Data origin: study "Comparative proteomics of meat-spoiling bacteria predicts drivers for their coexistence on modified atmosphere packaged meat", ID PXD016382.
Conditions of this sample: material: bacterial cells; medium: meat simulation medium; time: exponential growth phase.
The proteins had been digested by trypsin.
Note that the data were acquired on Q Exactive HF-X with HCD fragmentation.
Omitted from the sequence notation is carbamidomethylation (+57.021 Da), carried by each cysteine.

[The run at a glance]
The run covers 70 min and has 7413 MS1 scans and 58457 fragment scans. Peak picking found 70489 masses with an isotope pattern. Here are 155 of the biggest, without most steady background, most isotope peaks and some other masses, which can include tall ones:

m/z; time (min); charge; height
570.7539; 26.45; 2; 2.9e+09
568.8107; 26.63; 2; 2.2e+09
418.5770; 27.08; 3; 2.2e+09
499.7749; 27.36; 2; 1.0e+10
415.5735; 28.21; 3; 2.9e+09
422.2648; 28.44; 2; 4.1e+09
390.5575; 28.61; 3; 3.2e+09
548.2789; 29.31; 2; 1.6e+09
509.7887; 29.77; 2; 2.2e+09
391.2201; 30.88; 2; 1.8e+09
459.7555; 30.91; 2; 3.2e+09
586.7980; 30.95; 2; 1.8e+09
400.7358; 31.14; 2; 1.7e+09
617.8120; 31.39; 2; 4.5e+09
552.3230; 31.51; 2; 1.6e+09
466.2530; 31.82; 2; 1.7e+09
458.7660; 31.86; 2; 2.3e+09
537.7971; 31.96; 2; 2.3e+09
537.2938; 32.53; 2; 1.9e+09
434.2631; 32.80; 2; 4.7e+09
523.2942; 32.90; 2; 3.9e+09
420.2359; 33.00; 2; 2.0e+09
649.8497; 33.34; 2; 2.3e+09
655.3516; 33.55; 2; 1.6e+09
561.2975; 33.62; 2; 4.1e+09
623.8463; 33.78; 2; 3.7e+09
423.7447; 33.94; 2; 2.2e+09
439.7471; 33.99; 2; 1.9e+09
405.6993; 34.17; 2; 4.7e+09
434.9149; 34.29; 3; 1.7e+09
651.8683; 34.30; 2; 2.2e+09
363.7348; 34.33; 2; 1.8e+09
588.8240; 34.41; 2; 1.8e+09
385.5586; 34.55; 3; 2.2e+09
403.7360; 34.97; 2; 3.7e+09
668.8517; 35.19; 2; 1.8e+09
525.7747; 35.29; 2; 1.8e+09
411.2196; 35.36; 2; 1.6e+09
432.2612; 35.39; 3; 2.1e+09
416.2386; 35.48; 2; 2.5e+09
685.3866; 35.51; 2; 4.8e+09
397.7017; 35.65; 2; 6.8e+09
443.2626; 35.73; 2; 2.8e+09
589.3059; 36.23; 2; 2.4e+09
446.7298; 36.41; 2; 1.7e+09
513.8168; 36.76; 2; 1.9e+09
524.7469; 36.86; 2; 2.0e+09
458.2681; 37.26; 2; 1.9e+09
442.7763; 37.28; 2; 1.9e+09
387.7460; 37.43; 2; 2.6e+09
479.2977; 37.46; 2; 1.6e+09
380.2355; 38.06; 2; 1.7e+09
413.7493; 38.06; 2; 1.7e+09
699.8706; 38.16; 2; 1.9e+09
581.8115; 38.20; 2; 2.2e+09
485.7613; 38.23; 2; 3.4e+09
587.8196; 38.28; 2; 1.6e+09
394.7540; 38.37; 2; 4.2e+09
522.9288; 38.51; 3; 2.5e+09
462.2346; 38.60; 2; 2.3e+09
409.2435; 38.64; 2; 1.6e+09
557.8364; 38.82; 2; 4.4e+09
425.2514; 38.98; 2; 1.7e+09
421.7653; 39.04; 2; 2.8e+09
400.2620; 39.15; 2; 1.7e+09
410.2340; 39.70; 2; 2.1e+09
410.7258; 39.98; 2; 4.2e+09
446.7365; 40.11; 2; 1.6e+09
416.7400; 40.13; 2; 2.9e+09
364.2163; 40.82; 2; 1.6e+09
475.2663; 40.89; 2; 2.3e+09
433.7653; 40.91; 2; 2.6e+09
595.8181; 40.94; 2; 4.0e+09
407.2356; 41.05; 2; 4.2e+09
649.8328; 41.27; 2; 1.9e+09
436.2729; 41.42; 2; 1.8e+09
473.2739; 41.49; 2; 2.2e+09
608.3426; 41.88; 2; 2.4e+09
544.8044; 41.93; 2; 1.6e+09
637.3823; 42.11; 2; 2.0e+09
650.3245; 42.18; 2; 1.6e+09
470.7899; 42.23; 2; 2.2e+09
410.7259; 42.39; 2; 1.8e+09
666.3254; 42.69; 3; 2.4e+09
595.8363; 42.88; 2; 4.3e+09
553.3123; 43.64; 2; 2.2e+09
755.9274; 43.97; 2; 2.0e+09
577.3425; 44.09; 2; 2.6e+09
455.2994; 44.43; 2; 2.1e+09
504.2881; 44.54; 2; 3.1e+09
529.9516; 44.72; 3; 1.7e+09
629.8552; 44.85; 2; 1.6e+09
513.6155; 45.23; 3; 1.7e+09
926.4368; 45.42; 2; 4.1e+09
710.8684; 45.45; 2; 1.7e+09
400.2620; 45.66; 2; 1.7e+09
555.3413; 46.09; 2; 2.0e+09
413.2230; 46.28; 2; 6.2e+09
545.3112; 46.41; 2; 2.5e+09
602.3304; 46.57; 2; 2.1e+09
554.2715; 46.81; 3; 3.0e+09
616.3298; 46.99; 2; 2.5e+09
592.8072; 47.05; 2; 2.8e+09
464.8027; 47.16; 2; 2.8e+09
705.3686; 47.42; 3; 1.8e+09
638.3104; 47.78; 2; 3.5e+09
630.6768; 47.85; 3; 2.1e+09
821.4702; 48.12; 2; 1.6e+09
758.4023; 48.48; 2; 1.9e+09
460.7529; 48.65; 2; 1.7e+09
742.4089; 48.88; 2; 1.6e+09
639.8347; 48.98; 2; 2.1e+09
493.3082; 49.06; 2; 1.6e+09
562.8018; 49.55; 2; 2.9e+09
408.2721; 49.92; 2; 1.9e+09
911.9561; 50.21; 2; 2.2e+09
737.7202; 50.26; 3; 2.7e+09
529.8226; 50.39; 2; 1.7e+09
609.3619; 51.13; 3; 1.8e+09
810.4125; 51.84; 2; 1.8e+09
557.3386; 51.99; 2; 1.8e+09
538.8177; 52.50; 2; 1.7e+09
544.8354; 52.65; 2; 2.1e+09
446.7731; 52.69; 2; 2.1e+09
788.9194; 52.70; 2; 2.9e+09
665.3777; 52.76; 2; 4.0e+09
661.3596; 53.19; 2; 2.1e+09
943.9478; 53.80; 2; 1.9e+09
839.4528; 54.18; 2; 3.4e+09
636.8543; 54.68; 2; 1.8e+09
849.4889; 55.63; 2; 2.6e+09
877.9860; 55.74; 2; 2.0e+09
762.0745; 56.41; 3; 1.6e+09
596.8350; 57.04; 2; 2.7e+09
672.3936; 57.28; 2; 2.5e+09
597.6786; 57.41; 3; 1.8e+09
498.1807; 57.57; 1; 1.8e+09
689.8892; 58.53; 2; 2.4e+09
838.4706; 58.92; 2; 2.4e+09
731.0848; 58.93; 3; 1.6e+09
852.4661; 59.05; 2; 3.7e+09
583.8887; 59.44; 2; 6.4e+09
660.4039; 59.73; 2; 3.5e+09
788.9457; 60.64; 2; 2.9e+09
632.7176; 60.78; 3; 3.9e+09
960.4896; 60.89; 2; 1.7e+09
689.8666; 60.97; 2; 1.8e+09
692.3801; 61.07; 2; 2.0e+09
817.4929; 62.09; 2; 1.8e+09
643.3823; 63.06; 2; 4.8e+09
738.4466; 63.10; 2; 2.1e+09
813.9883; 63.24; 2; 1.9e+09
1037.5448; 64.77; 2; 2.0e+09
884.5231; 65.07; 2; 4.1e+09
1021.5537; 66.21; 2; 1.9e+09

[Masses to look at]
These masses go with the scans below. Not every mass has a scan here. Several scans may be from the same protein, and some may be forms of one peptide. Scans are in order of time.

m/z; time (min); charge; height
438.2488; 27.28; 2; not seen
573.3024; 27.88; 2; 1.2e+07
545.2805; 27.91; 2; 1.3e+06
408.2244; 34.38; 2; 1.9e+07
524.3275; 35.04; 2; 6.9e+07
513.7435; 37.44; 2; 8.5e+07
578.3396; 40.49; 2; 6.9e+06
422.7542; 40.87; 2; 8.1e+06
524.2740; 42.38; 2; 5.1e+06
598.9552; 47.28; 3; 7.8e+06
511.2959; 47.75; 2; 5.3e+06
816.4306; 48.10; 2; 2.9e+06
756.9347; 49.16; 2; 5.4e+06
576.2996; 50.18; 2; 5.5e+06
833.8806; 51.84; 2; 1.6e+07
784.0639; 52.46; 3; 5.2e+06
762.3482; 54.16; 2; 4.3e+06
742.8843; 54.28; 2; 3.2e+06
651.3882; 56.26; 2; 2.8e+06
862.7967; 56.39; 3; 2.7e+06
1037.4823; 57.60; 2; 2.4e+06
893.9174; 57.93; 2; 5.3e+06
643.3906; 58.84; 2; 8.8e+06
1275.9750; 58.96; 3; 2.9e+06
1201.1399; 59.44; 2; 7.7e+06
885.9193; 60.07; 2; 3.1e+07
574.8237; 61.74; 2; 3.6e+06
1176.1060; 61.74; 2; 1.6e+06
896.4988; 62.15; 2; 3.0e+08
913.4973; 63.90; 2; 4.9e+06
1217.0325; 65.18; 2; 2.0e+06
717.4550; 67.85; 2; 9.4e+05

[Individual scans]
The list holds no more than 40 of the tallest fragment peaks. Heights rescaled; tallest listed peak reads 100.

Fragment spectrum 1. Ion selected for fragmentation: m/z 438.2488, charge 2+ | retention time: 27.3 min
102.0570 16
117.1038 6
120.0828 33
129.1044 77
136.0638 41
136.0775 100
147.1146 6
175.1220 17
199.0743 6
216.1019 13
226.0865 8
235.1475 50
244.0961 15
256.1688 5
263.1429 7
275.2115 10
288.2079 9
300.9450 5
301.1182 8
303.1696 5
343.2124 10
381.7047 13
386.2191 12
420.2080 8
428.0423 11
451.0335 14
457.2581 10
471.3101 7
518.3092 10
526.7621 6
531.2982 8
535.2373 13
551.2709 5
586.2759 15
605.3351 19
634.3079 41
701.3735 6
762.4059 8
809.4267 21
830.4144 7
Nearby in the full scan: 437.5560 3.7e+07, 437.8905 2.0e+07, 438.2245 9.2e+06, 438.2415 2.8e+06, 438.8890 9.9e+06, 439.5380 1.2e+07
Match: IKVDNMR
Posterior probability: 0.99
Other candidates: none
Fragment assignments:
175.1220	y1 +R
420.2080	y3 +NM
535.2373	y4 +D
634.3079	y5 +V
762.4059	y6 +K
381.7047	y6++
701.3735	b6

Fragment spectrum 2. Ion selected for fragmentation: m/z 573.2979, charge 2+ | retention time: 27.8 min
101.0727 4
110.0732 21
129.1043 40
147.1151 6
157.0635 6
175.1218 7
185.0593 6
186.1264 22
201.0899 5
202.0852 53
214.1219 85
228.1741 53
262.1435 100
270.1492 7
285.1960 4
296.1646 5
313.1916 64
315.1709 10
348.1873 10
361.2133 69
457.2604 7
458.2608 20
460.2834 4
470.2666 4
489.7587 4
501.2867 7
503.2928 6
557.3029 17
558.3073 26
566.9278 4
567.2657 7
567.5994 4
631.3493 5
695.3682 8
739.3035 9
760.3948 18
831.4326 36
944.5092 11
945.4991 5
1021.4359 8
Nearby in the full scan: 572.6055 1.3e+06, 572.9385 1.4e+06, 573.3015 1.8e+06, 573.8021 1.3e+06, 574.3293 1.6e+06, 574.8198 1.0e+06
Match: SNIAEQEQVK
Posterior probability: 0.90
Other candidates: none
Fragment assignments:
147.1151	y1 +K
503.2928	y4 +EQV
631.3493	y5 +Q
760.3948	y6 +E
831.4326	y7 +A
202.0852	b2 +SN
315.1709	b3 +I
129.1043	y1-H2O
228.1741	y2-H2O
185.0593	b2-NH3
101.0727	imm. Q

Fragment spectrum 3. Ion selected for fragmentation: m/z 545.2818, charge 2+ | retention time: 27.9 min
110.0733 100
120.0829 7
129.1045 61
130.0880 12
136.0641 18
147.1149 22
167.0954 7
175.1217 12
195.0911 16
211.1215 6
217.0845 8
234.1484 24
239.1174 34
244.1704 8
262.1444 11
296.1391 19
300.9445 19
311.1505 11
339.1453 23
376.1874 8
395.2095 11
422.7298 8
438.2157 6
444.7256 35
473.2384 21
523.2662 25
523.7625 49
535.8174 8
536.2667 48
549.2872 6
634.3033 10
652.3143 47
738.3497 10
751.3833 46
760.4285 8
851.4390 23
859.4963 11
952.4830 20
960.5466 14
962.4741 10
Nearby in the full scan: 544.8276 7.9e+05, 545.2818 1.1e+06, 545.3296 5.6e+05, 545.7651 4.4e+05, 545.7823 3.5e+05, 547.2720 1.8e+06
Match: HTLSQFNDK
Posterior probability: 0.90
Other candidates: none
Fragment assignments:
147.1149	y1 +K
262.1444	y2 +D
376.1874	y3 +N
738.3497	y6 +SQF
851.4390	y7 +L
952.4830	y8 +T
239.1174	b2 +HT
129.1045	y1-H2O
130.0880	y1-NH3
549.2872	b5-H2O
211.1215	a2
536.2667	p-H2O++
110.0733	imm. H
120.0829	imm. F

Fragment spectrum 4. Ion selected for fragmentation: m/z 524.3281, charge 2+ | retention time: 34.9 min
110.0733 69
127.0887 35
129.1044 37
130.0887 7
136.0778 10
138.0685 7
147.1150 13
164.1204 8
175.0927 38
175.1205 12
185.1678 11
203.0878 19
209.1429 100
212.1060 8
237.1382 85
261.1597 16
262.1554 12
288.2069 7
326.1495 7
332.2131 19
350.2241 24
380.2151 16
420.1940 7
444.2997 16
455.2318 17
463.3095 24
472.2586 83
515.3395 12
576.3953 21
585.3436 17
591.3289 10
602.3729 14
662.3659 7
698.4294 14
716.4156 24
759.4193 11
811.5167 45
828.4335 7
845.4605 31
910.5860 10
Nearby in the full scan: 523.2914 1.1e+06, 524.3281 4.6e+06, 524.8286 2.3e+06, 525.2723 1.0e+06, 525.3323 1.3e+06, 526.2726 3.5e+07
Match: HVIILPNNK
Posterior probability: 0.99
Other candidates: none
Fragment assignments:
147.1150	y1 +K
261.1597	y2 +N
472.2586	y4 +PN
585.3436	y5 +L
698.4294	y6 +I
811.5167	y7 +I
910.5860	y8 +V
237.1382	b2 +HV
350.2241	b3 +I
463.3095	b4 +I
576.3953	b5 +L
129.1044	y1-H2O
130.0887	y1-NH3
455.2318	y4-NH3
332.2131	b3-H2O
209.1429	a2
212.1060	int. PN
326.1495	int. PNN
110.0733	imm. H
Probable co-eluting peptide: AMENSAGVLR, charge 2, m/z 524.28; its peaks: y1 175.1205, b2 203.0878, y2 288.2069, y4 444.2997, y5 515.3395, y6 602.3729, y7 716.4156, y8 845.4605

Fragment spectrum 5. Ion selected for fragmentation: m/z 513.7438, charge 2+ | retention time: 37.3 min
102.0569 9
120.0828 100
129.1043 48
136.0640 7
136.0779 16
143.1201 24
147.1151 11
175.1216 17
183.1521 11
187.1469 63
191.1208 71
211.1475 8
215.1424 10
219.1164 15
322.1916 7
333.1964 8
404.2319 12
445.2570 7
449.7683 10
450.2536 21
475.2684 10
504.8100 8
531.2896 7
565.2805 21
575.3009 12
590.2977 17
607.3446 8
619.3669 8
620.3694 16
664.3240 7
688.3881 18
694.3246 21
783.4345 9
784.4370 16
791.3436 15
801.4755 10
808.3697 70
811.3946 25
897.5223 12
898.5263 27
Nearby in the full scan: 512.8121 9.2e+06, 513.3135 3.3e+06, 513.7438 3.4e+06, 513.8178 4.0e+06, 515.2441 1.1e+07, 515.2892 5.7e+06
Match: AFNEDQFR
Posterior probability: 0.99
Other candidates: none
Fragment assignments:
175.1216	y1 +R
322.1916	y2 +F
450.2536	y3 +Q
565.2805	y4 +D
694.3246	y5 +E
808.3697	y6 +N
219.1164	b2 +AF
791.3436	y6-NH3
191.1208	a2
102.0569	imm. E
120.0828	imm. F
Probable co-eluting peptide: KPIIAGNWK, charge 2, m/z 513.82; its peaks: y1 147.1151, y2 333.1964, y5 575.3009, y6 688.3881, y7 801.4755, y8 898.5263

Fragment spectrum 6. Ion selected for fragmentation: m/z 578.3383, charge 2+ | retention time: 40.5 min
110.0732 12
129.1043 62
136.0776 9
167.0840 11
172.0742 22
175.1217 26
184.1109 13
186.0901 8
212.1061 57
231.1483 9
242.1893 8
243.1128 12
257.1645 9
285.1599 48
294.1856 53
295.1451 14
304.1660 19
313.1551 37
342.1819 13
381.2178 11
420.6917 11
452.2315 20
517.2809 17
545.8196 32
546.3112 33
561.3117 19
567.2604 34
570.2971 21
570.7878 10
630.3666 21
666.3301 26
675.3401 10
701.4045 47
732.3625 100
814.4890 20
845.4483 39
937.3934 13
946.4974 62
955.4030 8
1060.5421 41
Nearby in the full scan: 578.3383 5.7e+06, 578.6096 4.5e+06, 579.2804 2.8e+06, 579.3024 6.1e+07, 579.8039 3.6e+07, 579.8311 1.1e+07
Match: VGGQIALAEAAR
Posterior probability: 0.90
Other candidates: none
Fragment assignments:
175.1217	y1 +R
517.2809	y5
630.3666	y6 +L
701.4045	y7 +A
814.4890	y8 +I
342.1819	b4
129.1043	a2

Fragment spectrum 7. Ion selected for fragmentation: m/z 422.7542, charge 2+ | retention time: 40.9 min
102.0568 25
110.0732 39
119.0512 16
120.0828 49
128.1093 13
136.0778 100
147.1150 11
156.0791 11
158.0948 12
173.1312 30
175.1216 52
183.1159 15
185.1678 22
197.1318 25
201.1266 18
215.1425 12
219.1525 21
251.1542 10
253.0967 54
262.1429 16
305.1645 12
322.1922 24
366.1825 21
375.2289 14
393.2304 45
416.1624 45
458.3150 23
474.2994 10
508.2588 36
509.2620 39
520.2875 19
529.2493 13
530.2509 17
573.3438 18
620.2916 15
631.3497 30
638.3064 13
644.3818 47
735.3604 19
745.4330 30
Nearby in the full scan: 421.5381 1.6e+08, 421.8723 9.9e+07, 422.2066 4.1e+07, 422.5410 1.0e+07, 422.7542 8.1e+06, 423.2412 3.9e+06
Match: VTADGLLR
Posterior probability: 0.95
Other candidates: none
Fragment assignments:
175.1216	y1 +R
458.3150	y4 +GLL
573.3438	y5 +D
644.3818	y6 +A
745.4330	y7 +T
201.1266	b2 +VT
158.0948	y1-NH3
183.1159	b2-H2O
173.1312	a2
Probable co-eluting peptide: YDHLPEDAFR, charge 3, m/z 421.54; its peaks: y2 322.1922, y3 393.2304, b3 416.1624, y4 508.2588, b4 529.2493

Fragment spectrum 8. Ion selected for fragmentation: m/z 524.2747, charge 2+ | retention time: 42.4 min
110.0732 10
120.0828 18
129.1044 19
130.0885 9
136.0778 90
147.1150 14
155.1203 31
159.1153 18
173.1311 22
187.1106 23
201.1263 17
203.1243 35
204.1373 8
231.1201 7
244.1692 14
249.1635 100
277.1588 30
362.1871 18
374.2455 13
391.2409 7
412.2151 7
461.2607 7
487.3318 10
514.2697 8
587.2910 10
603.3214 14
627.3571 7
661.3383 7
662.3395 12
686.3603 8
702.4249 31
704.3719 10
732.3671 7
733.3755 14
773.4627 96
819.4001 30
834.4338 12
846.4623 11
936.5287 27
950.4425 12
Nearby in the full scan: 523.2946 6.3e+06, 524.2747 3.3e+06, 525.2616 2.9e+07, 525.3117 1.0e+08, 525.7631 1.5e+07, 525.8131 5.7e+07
Match: [-17.0265]-QLHVYGYGK
Posterior probability: 0.99
Other candidates: none
Fragment assignments:
147.1150	y1 +K
204.1373	y2 +G
587.2910	y5 +YGY
686.3603	y6 +V
412.2151	y7++ +H
362.1871	b3 +[-17.0265]-QLH
461.2607	b4 +V
129.1044	y1-H2O
130.0885	y1-NH3
187.1106	y2-NH3
110.0732	imm. H
136.0778	imm. Y
Probable co-eluting peptide: VMDTPDFPK, charge 2, m/z 525.26; its peaks: b2 231.1201, y2 244.1692, y3 391.2409, y5 603.3214, y6 704.3719, y7 819.4001, y8 950.4425

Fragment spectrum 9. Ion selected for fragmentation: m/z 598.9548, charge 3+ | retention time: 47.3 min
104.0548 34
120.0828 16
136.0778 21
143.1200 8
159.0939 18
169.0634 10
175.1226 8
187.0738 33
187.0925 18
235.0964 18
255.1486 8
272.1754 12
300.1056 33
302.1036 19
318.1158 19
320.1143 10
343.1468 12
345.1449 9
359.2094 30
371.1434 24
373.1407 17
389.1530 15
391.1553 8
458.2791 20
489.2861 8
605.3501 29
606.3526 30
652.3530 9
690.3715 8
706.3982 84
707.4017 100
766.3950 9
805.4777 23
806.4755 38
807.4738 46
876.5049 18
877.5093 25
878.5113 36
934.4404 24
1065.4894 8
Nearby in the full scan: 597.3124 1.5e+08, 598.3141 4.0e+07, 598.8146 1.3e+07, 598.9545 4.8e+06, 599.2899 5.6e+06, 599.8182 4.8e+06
Match: FPGYQSYWNYADRK
Posterior probability: 0.60
Other candidates: none
Fragment assignments:
489.2861	y4
652.3530	y5 +Y
766.3950	y6 +N
934.4404	y7-H2O
120.0828	imm. F
136.0778	imm. Y
159.0939	imm. W

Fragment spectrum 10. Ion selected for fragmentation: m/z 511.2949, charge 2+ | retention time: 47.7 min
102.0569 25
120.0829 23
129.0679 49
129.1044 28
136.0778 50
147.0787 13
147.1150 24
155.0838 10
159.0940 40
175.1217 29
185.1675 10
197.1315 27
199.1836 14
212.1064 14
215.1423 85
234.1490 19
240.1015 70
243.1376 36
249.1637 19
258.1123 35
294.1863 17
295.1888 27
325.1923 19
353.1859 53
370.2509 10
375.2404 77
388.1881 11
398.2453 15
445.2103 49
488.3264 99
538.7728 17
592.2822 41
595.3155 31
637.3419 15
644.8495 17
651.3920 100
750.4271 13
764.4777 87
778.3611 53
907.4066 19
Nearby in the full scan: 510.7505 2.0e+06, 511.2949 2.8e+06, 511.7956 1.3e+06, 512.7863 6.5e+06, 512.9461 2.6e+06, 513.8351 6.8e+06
Match: EQLYLSIR
Posterior probability: 0.99
Other candidates: none
Fragment assignments:
175.1217	y1 +R
375.2404	y3 +SI
488.3264	y4 +L
651.3920	y5 +Y
764.4777	y6 +L
258.1123	b2 +EQ
240.1015	b2-H2O
353.1859	b3-H2O
102.0569	a1
136.0778	imm. Y

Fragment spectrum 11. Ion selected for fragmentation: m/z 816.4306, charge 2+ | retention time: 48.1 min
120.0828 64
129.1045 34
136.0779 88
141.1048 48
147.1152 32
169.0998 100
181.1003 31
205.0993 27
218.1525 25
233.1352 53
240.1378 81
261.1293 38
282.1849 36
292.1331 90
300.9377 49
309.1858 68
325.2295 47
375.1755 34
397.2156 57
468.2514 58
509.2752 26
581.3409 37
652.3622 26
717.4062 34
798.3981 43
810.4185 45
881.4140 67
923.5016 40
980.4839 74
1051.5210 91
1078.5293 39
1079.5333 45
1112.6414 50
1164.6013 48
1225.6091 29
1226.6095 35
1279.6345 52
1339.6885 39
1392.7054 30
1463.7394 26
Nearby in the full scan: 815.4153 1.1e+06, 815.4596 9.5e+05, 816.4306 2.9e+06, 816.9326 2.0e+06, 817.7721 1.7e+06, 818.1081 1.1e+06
Match: APALDLAVEQDYQAK
Posterior probability: 0.99
Other candidates: none
Fragment assignments:
147.1152	y1 +K
218.1525	y2 +A
509.2752	y4 +YQ
881.4140	y7 +EQD
980.4839	y8 +V
1051.5210	y9 +A
1164.6013	y10 +L
1279.6345	y11 +D
1392.7054	y12 +L
1463.7394	y13 +A
169.0998	b2 +AP
240.1378	b3 +A
468.2514	b5 +LD
581.3409	b6 +L
129.1045	y1-H2O
141.1048	a2
282.1849	int. PAL
292.1331	int. YQ
397.2156	int. PALD
136.0779	imm. Y

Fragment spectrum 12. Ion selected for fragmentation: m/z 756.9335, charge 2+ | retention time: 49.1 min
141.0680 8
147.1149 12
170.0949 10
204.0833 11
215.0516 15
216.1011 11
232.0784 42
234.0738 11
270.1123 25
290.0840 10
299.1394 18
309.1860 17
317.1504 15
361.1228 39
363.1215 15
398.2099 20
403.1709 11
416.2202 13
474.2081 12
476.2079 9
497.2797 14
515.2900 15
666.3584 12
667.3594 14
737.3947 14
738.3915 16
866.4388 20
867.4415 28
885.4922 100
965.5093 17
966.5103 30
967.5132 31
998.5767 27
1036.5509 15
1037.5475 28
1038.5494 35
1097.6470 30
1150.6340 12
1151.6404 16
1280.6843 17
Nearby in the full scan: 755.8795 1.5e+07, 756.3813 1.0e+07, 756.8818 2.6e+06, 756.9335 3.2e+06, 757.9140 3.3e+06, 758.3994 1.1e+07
Match: TNTVVIPGSDAAVLR
Posterior probability: 0.90
Other candidates: none
Fragment assignments:
885.4922	y9
998.5767	y10 +I
1097.6470	y11 +V
216.1011	b2 +TN
317.1504	b3 +T
416.2202	b4 +V
515.2900	b5 +V
299.1394	b3-H2O
398.2099	b4-H2O
497.2797	b5-H2O
966.5103	b10-H2O
1037.5475	b11-H2O
967.5132	b10-H2O iso1
1038.5494	b11-H2O iso1
Probable co-eluting peptide: ACELAVEAGTDFVK, charge 2, m/z 755.38; its peaks: y1 147.1149, b2 232.0784, b3 361.1228, b4 474.2081, y6 666.3584, y7 737.3947, y8 866.4388, y9 965.5093, y10 1036.5509

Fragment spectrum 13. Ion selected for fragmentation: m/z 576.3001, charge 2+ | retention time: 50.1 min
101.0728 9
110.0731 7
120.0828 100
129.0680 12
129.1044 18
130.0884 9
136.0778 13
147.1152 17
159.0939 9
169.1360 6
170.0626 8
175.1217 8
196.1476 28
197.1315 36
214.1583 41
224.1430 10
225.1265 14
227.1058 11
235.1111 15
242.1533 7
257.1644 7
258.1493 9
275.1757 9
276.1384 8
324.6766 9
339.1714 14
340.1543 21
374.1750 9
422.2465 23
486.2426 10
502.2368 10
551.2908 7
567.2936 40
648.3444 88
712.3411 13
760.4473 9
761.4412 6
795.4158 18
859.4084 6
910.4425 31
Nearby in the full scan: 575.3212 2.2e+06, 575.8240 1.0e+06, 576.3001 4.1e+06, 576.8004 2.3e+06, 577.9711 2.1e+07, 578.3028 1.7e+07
Match: QIDFPEFQK
Posterior probability: 0.99
Other candidates: none
Fragment assignments:
147.1152	y1 +K
275.1757	y2 +Q
422.2465	y3 +F
551.2908	y4 +E
648.3444	y5 +P
324.6766	y5++
795.4158	y6 +F
910.4425	y7 +D
242.1533	b2 +QI
129.1044	y1-H2O
130.0884	y1-NH3
257.1644	y2-H2O
258.1493	y2-NH3
224.1430	b2-H2O
225.1265	b2-NH3
339.1714	b3-H2O
340.1543	b3-NH3
486.2426	b4-H2O
712.3411	b6-H2O
859.4084	b7-H2O
101.0728	a1
214.1583	a2
567.2936	p-H2O++
227.1058	int. PE
276.1384	int. FQ
374.1750	int. FPE
502.2368	int. PEFQ
120.0828	imm. F

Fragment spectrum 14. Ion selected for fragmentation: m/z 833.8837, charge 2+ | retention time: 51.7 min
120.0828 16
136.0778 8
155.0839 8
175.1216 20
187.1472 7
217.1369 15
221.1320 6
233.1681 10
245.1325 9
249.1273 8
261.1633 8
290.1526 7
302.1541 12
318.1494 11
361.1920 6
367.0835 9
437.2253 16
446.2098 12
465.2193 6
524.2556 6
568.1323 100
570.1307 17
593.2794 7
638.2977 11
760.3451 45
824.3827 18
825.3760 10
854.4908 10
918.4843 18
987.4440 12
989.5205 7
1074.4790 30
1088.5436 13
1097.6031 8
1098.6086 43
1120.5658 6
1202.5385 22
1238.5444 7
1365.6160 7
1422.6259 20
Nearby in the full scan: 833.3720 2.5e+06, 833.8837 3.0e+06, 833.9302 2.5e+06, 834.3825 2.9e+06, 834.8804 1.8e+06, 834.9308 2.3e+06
Match: FPGYQSYWNYADR
Posterior probability: 0.99
Other candidates: none
Fragment assignments:
175.1216	y1 +R
290.1526	y2 +D
361.1920	y3 +A
524.2556	y4 +Y
638.2977	y5 +N
824.3827	y6 +W
987.4440	y7 +Y
1074.4790	y8 +S
1202.5385	y9 +Q
1365.6160	y10 +Y
1422.6259	y11 +G
760.3451	y12++ +P
245.1325	b2 +FP
302.1541	b3 +G
465.2193	b4 +Y
593.2794	b5 +Q
217.1369	a2
437.2253	a4
155.0839	int. PG
318.1494	int. PGY
446.2098	int. PGYQ
120.0828	imm. F
136.0778	imm. Y

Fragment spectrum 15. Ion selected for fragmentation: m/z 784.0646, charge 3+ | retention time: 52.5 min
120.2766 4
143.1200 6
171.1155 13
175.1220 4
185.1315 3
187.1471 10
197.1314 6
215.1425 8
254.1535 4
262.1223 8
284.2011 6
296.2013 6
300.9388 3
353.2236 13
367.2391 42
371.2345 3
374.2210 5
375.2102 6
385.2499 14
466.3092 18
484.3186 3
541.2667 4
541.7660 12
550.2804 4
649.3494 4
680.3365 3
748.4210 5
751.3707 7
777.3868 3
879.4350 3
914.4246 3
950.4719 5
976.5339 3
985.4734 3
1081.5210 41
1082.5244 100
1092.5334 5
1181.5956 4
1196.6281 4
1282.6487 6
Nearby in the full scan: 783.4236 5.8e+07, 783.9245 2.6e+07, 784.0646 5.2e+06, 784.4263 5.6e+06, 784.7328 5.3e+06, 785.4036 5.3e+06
Match: no peptide assigned

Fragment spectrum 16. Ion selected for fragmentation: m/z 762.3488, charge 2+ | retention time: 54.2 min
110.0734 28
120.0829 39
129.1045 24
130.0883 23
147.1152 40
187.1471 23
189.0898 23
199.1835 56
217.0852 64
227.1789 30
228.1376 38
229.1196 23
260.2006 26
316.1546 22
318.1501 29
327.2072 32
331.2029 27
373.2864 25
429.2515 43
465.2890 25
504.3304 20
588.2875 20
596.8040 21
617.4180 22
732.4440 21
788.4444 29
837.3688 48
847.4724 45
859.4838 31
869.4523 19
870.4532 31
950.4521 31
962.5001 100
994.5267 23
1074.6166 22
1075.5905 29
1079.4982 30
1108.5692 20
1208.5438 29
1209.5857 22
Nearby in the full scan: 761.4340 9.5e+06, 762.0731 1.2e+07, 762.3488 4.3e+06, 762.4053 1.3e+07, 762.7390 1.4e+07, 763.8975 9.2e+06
Match: SEVEELSEEWMR
Posterior probability: 0.90
Other candidates: none
Fragment assignments:
837.3688	y6
950.4521	y7 +L
1079.4982	y8 +E
1208.5438	y9 +E
217.0852	b2 +SE
316.1546	b3 +V
189.0898	a2
Probable co-eluting peptide: GVAVVIIPDDIPANK, charge 2, m/z 760.95; its peaks: y1 147.1152, b3 228.1376, b4 327.2072, y4 429.2515, y8 869.4523

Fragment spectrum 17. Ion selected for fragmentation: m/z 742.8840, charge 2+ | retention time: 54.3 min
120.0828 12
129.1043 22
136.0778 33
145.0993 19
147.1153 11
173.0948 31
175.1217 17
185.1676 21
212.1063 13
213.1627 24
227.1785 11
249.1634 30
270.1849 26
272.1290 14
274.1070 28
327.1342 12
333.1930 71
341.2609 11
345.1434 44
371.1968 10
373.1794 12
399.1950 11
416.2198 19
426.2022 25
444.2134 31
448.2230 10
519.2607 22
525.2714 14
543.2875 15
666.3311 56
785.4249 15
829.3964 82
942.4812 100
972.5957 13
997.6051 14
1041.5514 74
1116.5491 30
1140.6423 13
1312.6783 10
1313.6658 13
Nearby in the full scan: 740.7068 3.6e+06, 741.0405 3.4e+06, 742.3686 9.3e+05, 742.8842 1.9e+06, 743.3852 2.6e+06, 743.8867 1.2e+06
Match: ATGDVVLYFADGTR
Posterior probability: 0.99
Other candidates: none
Fragment assignments:
175.1217	y1 +R
333.1930	y3 +GT
448.2230	y4 +D
519.2607	y5 +A
666.3311	y6 +F
829.3964	y7 +Y
942.4812	y8 +L
1041.5514	y9 +V
1312.6783	y12 +GDV
173.0948	b2 +AT
345.1434	b4 +GD
444.2134	b5 +V
543.2875	b6 +V
212.1063	b3-H2O
327.1342	b4-H2O
426.2022	b5-H2O
525.2714	b6-H2O
145.0993	a2
416.2198	a5
185.1676	int. VL-CO
213.1627	int. VL
272.1290	int. GDV
274.1070	int. TGD
371.1968	int. GDVV
373.1794	int. TGDV
120.0828	imm. F
136.0778	imm. Y

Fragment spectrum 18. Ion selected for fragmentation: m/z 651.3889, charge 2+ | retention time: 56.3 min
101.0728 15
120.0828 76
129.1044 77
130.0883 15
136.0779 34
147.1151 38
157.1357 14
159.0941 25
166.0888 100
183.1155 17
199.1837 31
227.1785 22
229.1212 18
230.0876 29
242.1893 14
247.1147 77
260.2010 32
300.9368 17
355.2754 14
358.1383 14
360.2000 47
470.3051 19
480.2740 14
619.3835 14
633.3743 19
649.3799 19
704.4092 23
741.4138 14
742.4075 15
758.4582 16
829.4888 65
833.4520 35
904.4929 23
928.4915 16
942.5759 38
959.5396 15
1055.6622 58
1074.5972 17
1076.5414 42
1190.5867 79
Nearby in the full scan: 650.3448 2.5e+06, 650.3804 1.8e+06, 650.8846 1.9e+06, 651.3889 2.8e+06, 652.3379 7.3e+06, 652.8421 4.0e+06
Match: VM[+15.9949]LLAQLEQIK
Posterior probability: 0.99
Other candidates: none
Fragment assignments:
147.1151	y1 +K
260.2010	y2 +I
758.4582	y6
829.4888	y7 +A
942.5759	y8 +L
1055.6622	y9 +L
247.1147	b2 +VM[+15.9949]
360.2000	b3 +L
129.1044	y1-H2O
130.0883	y1-NH3
242.1893	y2-H2O
183.1155	b2-CH4SO
101.0728	imm. Q

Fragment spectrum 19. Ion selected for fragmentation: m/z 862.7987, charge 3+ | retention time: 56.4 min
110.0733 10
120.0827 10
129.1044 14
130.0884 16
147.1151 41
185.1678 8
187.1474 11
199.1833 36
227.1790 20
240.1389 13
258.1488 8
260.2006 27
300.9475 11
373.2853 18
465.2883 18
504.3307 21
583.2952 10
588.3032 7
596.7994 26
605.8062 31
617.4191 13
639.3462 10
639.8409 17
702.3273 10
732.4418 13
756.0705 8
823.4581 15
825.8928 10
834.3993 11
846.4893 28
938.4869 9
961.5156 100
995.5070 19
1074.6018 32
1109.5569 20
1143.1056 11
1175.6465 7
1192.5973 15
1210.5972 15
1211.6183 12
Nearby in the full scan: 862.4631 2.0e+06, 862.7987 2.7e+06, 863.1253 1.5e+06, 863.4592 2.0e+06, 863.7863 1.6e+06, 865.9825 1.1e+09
Match: no confident match

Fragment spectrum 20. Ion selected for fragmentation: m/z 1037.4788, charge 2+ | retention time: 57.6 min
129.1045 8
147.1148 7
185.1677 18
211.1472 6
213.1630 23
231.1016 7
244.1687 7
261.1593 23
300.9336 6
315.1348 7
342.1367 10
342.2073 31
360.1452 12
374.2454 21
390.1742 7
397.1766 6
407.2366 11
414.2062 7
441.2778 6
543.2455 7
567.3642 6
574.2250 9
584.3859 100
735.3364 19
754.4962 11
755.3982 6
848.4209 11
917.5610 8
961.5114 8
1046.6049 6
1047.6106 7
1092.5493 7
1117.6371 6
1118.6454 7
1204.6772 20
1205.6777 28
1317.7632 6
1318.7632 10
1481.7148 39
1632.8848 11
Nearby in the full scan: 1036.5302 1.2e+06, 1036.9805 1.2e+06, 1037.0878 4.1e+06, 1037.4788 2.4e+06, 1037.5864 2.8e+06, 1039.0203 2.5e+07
Match: ETEMTPYEMLLSESQER selected as M+1
Posterior probability: 0.90
Other candidates: none
Fragment assignments:
735.3364	y6
848.4209	y7 +L
961.5114	y8 +L
1092.5493	y9 +M
1481.7148	y12 +PYE
231.1016	b2 +ET
360.1452	b3 +E
342.1367	b3-H2O
574.2250	b5-H2O
390.1742	int. PYE

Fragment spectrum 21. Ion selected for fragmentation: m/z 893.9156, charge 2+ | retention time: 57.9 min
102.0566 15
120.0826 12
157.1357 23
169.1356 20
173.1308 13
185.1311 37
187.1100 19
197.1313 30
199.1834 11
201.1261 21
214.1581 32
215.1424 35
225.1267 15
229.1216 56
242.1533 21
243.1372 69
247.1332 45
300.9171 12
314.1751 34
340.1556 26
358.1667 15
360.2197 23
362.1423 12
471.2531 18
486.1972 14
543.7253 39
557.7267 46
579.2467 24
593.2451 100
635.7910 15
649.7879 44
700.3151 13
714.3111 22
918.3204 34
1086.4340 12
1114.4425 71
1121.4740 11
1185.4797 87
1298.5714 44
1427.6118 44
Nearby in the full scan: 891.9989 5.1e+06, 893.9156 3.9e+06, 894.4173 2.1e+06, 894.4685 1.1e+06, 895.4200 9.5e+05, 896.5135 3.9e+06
Match: DVM[+15.9949]GSDHCPVALEIDL
Posterior probability: 0.90
Other candidates: none
Fragment assignments:
247.1332	y2 +DL
360.2197	y3 +I
362.1423	b3 +DVM[+15.9949]
918.3204	b8
1114.4425	b10 +PV
557.7267	b10++
1185.4797	b11 +A
593.2451	b11++
1298.5714	b12 +L
649.7879	b12++
1427.6118	b13 +E
714.3111	b13++
229.1216	y2-H2O
471.2531	y4-H2O
187.1100	a2
157.1357	int. AL-CO
169.1356	int. PV-CO
185.1311	int. AL
197.1313	int. PV
215.1424	int. LE-CO
225.1267	int. LE-H2O
243.1372	int. LE
314.1751	int. ALE
340.1556	int. EID-H2O
358.1667	int. EID
102.0566	imm. E

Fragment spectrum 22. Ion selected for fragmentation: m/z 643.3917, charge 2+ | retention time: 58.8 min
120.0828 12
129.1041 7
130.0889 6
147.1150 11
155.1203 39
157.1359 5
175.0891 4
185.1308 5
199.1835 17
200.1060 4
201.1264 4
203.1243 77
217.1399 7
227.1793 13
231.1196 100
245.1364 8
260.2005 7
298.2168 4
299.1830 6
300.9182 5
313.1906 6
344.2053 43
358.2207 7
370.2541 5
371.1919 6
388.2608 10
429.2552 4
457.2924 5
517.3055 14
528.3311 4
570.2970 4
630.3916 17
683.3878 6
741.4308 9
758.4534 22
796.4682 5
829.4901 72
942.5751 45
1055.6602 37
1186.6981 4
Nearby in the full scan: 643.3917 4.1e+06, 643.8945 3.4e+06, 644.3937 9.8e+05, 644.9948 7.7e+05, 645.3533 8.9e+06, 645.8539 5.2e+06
Against scan 18, this peptide measures about 15.99 Da lighter. The peaks in common include that scan's y1, y2, y6, y7, y8 and y9. Shifted by that mass: that scan's b2 to 231.1196, b3 to 344.2053.
Match: VMLLAQLEQIK
Posterior probability: 0.99
Other candidates: none
Fragment assignments:
147.1150	y1 +K
260.2005	y2 +I
388.2608	y3 +Q
517.3055	y4 +E
630.3916	y5 +L
758.4534	y6 +Q
829.4901	y7 +A
942.5751	y8 +L
1055.6602	y9 +L
1186.6981	y10 +M
231.1196	b2 +VM
344.2053	b3 +L
457.2924	b4 +L
528.3311	b5 +A
129.1041	y1-H2O
130.0889	y1-NH3
741.4308	y6-NH3
203.1243	a2
157.1359	int. LA-CO
185.1308	int. LA
199.1835	int. LL-CO
200.1060	int. AQ
217.1399	int. ML-CO
227.1793	int. LL
245.1364	int. ML
298.2168	int. LLA
313.1906	int. LAQ
358.2207	int. MLL

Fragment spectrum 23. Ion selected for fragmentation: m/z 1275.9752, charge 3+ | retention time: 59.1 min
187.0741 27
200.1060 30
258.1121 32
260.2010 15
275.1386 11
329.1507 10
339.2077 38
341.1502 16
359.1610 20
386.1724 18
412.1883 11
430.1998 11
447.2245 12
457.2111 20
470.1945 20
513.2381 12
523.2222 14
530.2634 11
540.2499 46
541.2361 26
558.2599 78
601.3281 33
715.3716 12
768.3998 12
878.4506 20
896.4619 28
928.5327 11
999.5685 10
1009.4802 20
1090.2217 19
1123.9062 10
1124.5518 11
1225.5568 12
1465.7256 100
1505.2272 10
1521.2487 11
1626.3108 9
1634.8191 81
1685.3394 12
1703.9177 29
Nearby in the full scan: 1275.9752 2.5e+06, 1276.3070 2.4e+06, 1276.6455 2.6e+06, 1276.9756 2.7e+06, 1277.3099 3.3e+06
Match: GEAQATPLQPTSLSNLVTIEHENAVTDYMNPEDIK
Posterior probability: 0.90
Other candidates: none
Fragment assignments:
260.2010	y2 +IK
601.3281	y5 +PED
715.3716	y6 +N
1009.4802	y8 +YM
1225.5568	y10 +TD
1465.7256	y26++
1634.8191	y29++ +PLQ
1685.3394	y30++ +T
187.0741	b2 +GE
258.1121	b3 +A
386.1724	b4 +Q
457.2111	b5 +A
558.2599	b6 +T
768.3998	b8 +PL
896.4619	b9 +Q
1521.2487	y27-NH3++
1626.3108	y29-NH3++
540.2499	b6-H2O
541.2361	b6-NH3
878.4506	b9-H2O
530.2634	a6
200.1060	int. AQ
329.1507	int. EAQ
339.2077	int. PLQ
341.1502	int. NPE

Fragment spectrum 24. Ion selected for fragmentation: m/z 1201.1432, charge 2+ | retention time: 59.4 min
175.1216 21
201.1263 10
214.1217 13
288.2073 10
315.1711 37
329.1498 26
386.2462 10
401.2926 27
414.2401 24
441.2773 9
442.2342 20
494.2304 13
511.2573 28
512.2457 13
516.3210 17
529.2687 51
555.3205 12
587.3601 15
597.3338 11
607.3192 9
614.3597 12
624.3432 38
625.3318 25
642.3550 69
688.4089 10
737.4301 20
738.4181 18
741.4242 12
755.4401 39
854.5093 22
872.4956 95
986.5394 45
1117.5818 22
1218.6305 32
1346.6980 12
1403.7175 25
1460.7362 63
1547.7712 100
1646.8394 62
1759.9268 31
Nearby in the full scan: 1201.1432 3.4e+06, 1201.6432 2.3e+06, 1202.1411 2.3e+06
Match: SLNVDIIVSGGQTMNPSTADLLR
Posterior probability: 0.99
Other candidates: none
Fragment assignments:
175.1216	y1 +R
288.2073	y2 +L
401.2926	y3 +L
516.3210	y4 +D
587.3601	y5 +A
688.4089	y6 +T
872.4956	y8 +PS
986.5394	y9 +N
1117.5818	y10 +M
1218.6305	y11 +T
1346.6980	y12 +Q
1403.7175	y13 +G
1460.7362	y14 +G
1547.7712	y15 +S
1646.8394	y16 +V
1759.9268	y17 +I
201.1263	b2 +SL
315.1711	b3 +N
414.2401	b4 +V
529.2687	b5 +D
642.3550	b6 +I
755.4401	b7 +I
854.5093	b8 +V
511.2573	b5-H2O
512.2457	b5-NH3
624.3432	b6-H2O
625.3318	b6-NH3
737.4301	b7-H2O
738.4181	b7-NH3
386.2462	a4
614.3597	a6
214.1217	int. NV
329.1498	int. NVD
441.2773	int. VDII
442.2342	int. LNVD

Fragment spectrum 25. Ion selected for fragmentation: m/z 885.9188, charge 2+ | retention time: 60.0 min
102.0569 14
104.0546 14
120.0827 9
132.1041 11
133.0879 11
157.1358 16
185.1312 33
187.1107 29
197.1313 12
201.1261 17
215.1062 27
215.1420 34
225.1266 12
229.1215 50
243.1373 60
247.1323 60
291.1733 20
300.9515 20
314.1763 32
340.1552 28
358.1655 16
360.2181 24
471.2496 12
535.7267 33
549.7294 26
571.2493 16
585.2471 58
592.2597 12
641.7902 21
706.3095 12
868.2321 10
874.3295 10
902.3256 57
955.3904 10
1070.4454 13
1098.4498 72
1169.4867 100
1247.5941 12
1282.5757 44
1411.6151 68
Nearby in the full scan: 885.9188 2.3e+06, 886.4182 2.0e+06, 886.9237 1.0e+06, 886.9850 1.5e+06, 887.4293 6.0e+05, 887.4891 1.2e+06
Against scan 21, the neutral mass is about 15.99 Da lighter. Shared peaks include scan 21's y2 and y3. Shifted by that mass, divided by the ion's charge: scan 21's b8 to 902.3256, b10 to 1098.4498, b10++ to 549.7294, b11 to 1169.4867, b11++ to 585.2471.
Match: DVMGSDHCPVALEIDL
Posterior probability: 0.99
Other candidates: none
Fragment assignments:
132.1041	y1 +L
247.1323	y2 +D
360.2181	y3 +I
215.1062	b2 +DV
902.3256	b8
1098.4498	b10 +PV
549.7294	b10++
1169.4867	b11 +A
585.2471	b11++
1282.5757	b12 +L
641.7902	b12++
1411.6151	b13 +E
706.3095	b13++
229.1215	y2-H2O
471.2496	y4-H2O
187.1107	a2
874.3295	a8
157.1358	int. AL-CO
185.1312	int. AL
197.1313	int. PV
215.1420	int. LE-CO
225.1266	int. LE-H2O
243.1373	int. LE
314.1763	int. ALE
340.1552	int. EID-H2O
358.1655	int. EID
102.0569	imm. E
104.0546	imm. M

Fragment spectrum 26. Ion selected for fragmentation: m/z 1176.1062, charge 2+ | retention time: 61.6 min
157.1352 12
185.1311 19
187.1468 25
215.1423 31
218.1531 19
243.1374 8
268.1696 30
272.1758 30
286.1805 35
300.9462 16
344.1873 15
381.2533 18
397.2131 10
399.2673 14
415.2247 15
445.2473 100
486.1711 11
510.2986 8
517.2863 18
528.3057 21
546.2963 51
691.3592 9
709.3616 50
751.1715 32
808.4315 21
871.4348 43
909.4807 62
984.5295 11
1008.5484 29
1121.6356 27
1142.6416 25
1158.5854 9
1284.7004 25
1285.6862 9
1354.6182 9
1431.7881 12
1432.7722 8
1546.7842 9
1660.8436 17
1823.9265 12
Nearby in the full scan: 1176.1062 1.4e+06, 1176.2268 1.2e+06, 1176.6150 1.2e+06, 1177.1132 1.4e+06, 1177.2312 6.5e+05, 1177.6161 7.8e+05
Match: AITLEYNDFYLVTVYTPNSK
Posterior probability: 0.90
Other candidates: none
Fragment assignments:
445.2473	y4
546.2963	y5 +T
709.3616	y6 +Y
808.4315	y7 +V
909.4807	y8 +T
1008.5484	y9 +V
1121.6356	y10 +L
1284.7004	y11 +Y
1660.8436	y14 +NDF
1823.9265	y15 +Y
185.1311	b2 +AI
286.1805	b3 +T
399.2673	b4 +L
528.3057	b5 +E
268.1696	b3-H2O
381.2533	b4-H2O
510.2986	b5-H2O
157.1352	a2
187.1468	int. IT-CO
215.1423	int. IT
243.1374	int. LE
344.1873	int. TLE

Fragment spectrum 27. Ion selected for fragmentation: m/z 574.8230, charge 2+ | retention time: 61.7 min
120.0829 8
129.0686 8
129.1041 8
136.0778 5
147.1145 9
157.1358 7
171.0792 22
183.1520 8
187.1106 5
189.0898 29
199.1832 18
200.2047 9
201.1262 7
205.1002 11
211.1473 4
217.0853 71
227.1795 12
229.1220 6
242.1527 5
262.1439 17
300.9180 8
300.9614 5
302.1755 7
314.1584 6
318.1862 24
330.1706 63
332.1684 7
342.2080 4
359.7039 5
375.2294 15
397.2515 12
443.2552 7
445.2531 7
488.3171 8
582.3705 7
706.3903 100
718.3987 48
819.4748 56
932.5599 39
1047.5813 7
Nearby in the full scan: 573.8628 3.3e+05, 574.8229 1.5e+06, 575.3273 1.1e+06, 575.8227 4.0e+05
Match: TDLIMSLLDK
Posterior probability: 0.99
Other candidates: none
Fragment assignments:
147.1145	y1 +K
262.1439	y2 +D
375.2294	y3 +L
488.3171	y4 +L
706.3903	y6 +MS
819.4748	y7 +I
932.5599	y8 +L
1047.5813	y9 +D
217.0853	b2 +TD
330.1706	b3 +L
443.2552	b4 +I
129.1041	y1-H2O
189.0898	a2
302.1755	a3
199.1832	int. LI-CO
201.1262	int. SL
227.1795	int. LI
229.1220	int. DL
314.1584	int. IMS-H2O
332.1684	int. IMS
342.2080	int. DLI
445.2531	int. LIMS

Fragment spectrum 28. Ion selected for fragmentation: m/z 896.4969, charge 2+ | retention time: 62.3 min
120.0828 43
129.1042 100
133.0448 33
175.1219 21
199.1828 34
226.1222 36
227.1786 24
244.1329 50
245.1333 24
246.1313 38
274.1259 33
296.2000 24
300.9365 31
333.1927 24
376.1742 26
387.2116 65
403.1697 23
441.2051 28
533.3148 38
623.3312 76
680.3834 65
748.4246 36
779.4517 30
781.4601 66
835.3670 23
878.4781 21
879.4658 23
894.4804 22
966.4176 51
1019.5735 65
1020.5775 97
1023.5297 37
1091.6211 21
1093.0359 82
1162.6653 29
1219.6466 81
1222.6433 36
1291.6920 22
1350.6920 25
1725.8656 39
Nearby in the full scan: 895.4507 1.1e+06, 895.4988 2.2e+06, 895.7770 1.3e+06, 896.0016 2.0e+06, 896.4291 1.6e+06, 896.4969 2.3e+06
Match: DVAVIAVSSGAGLDEIFK selected as M+1
Posterior probability: 0.55
Other candidates: none
Fragment assignments:
1222.6433	y12
120.0828	imm. F

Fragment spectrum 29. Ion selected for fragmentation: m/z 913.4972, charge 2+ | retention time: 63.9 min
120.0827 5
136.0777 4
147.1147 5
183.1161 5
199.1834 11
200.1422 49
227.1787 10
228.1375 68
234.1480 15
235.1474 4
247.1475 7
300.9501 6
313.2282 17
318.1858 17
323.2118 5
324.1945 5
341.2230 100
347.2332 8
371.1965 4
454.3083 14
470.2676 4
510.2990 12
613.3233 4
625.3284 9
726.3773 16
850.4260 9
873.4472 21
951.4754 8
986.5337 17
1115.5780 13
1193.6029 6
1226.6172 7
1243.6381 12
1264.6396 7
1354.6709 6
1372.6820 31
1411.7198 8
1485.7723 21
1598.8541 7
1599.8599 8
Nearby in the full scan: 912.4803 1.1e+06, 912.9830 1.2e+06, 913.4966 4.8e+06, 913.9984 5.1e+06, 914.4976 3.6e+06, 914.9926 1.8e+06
Match: NLLIEQELFTDYLSK
Posterior probability: 0.99
Other candidates: none
Fragment assignments:
147.1147	y1 +K
234.1480	y2 +S
347.2332	y3 +L
510.2990	y4 +Y
625.3284	y5 +D
726.3773	y6 +T
873.4472	y7 +F
986.5337	y8 +L
1115.5780	y9 +E
1243.6381	y10 +Q
1372.6820	y11 +E
1485.7723	y12 +I
1598.8541	y13 +L
228.1375	b2 +NL
341.2230	b3 +L
454.3083	b4 +I
1226.6172	y10-NH3
613.3233	y10-H2O++
1354.6709	y11-H2O
323.2118	b3-H2O
324.1945	b3-NH3
200.1422	a2
313.2282	a3
199.1834	int. LL-CO
227.1787	int. LL
371.1965	int. IEQ
120.0827	imm. F
136.0777	imm. Y
1599.8599	y13 iso1
Probable co-eluting peptide: VFAVFAELTGIDTDTTK, charge 2, m/z 914.49; its peaks: b2 247.1475, b3 318.1858, y8 850.4260, y9 951.4754, y11 1193.6029, y12 1264.6396, y13 1411.7198

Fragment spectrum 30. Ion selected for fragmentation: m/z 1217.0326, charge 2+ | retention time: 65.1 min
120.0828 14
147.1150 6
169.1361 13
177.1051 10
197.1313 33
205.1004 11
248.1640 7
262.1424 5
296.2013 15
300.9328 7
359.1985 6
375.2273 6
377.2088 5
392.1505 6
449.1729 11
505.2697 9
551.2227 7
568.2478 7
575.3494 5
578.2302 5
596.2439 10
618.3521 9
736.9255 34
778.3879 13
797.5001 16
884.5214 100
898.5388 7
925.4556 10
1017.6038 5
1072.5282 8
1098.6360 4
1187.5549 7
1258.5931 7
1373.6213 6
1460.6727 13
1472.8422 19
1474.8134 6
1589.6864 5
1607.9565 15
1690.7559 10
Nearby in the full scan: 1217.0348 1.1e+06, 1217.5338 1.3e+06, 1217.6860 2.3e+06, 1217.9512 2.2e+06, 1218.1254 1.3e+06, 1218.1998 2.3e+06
Match: GFEDFFTESDADFFCLQETK
Posterior probability: 0.99
Other candidates: none
Fragment assignments:
147.1150	y1 +K
248.1640	y2 +T
377.2088	y3 +E
505.2697	y4 +Q
618.3521	y5 +L
778.3879	y6 +C
925.4556	y7 +F
1072.5282	y8 +F
1187.5549	y9 +D
1258.5931	y10 +A
1373.6213	y11 +D
1589.6864	y13 +ES
1690.7559	y14 +T
205.1004	b2 +GF
449.1729	b4 +ED
596.2439	b5 +F
359.1985	y3-H2O
578.2302	b5-H2O
177.1051	a2
568.2478	a5
392.1505	int. FED
120.0828	imm. F

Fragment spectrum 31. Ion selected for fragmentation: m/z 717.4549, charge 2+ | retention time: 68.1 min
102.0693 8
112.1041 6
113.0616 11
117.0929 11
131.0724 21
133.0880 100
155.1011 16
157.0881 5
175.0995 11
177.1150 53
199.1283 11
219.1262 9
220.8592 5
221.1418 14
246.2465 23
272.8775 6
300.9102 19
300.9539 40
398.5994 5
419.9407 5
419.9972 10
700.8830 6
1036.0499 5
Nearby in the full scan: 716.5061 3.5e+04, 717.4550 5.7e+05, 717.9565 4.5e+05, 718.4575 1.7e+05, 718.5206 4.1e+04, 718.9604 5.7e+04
Match: no reliable match

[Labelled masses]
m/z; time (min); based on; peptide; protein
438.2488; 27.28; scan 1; IKVDNMR; yloV
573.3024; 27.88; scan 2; SNIAEQEQVK; YhaN AAA domain-containing protein (A0A1D2LVH4)
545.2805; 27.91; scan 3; HTLSQFNDK; YhaN AAA domain-containing protein (A0A1D2LVH4)
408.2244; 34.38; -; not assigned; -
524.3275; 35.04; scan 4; HVIILPNNK; yloV
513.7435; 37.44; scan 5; AFNEDQFR; yloV
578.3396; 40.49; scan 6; VGGQIALAEAAR; purL
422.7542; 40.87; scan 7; VTADGLLR; purL
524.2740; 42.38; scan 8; [-17.0265]-QLHVYGYGK; YhaN AAA domain-containing protein (A0A1D2LVH4)
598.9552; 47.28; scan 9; FPGYQSYWNYADRK (uncertain); xth, if the peptide is right
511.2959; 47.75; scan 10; EQLYLSIR; YhaN AAA domain-containing protein (A0A1D2LVH4)
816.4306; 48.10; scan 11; APALDLAVEQDYQAK; purL
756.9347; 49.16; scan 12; TNTVVIPGSDAAVLR; purL
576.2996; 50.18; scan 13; QIDFPEFQK; YhaN AAA domain-containing protein (A0A1D2LVH4)
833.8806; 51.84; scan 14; FPGYQSYWNYADR; xth
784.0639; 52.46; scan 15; not assigned; -
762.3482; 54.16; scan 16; SEVEELSEEWMR; YhaN AAA domain-containing protein (A0A1D2LVH4)
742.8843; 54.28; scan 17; ATGDVVLYFADGTR; YhaN AAA domain-containing protein (A0A1D2LVH4)
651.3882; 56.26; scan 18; VM[+15.9949]LLAQLEQIK; YhaN AAA domain-containing protein (A0A1D2LVH4)
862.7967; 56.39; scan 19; not assigned; -
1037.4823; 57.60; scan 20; ETEMTPYEMLLSESQER selected as M+1; purL
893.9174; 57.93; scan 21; DVM[+15.9949]GSDHCPVALEIDL; xth
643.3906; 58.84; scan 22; VMLLAQLEQIK; YhaN AAA domain-containing protein (A0A1D2LVH4)
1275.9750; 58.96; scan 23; GEAQATPLQPTSLSNLVTIEHENAVTDYMNPEDIK; yloV
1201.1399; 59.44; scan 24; SLNVDIIVSGGQTMNPSTADLLR; yloV
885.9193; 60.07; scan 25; DVMGSDHCPVALEIDL; xth
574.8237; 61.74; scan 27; TDLIMSLLDK; YhaN AAA domain-containing protein (A0A1D2LVH4)
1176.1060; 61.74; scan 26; AITLEYNDFYLVTVYTPNSK; xth
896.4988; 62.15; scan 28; DVAVIAVSSGAGLDEIFK selected as M+1 (uncertain); yloV, if the peptide is right
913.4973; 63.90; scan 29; NLLIEQELFTDYLSK; YhaN AAA domain-containing protein (A0A1D2LVH4)
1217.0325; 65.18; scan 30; GFEDFFTESDADFFCLQETK; xth
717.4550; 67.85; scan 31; not assigned; -

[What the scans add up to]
- Scans 1, 4, 5, 23 and 24: 5 peptides of Putative enzyme structurally related to dihydroxyacetone/glyceraldehyde kinase (yloV, A0A2X0SGJ7). These scans cover residues 206-240, 258-265, 309-315, 352-374 and 383-391 of its 551 residues. Scan 28 may belong here too.
- Scans 2, 3, 8, 10, 13, 16, 17, 18, 22, 27 and 29: 10 peptides of YhaN AAA domain-containing protein (CNY62_03330, A0A1D2LVH4). These scans cover residues 5-13, 16-24, 91-104, 230-244, 553-562, 686-705, 750-761, 831-838 and 867-876 of its 909 residues.
- Scans 6, 7, 11, 12 and 20: 5 peptides of Phosphoribosylformylglycinamidine synthase subunit PurL (purL, A0A1D2LE28). These scans cover residues 307-323, 438-452, 477-488, 609-623 and 704-711 of its 739 residues.
- Scans 14, 21, 25, 26 and 30: 4 peptides of Apurinic/apyrimidinic endonuclease (xth, A0A1D2LXK3). These scans cover residues 18-37, 47-59, 91-110 and 236-251 of its 251 residues. Scan 9 may belong here too.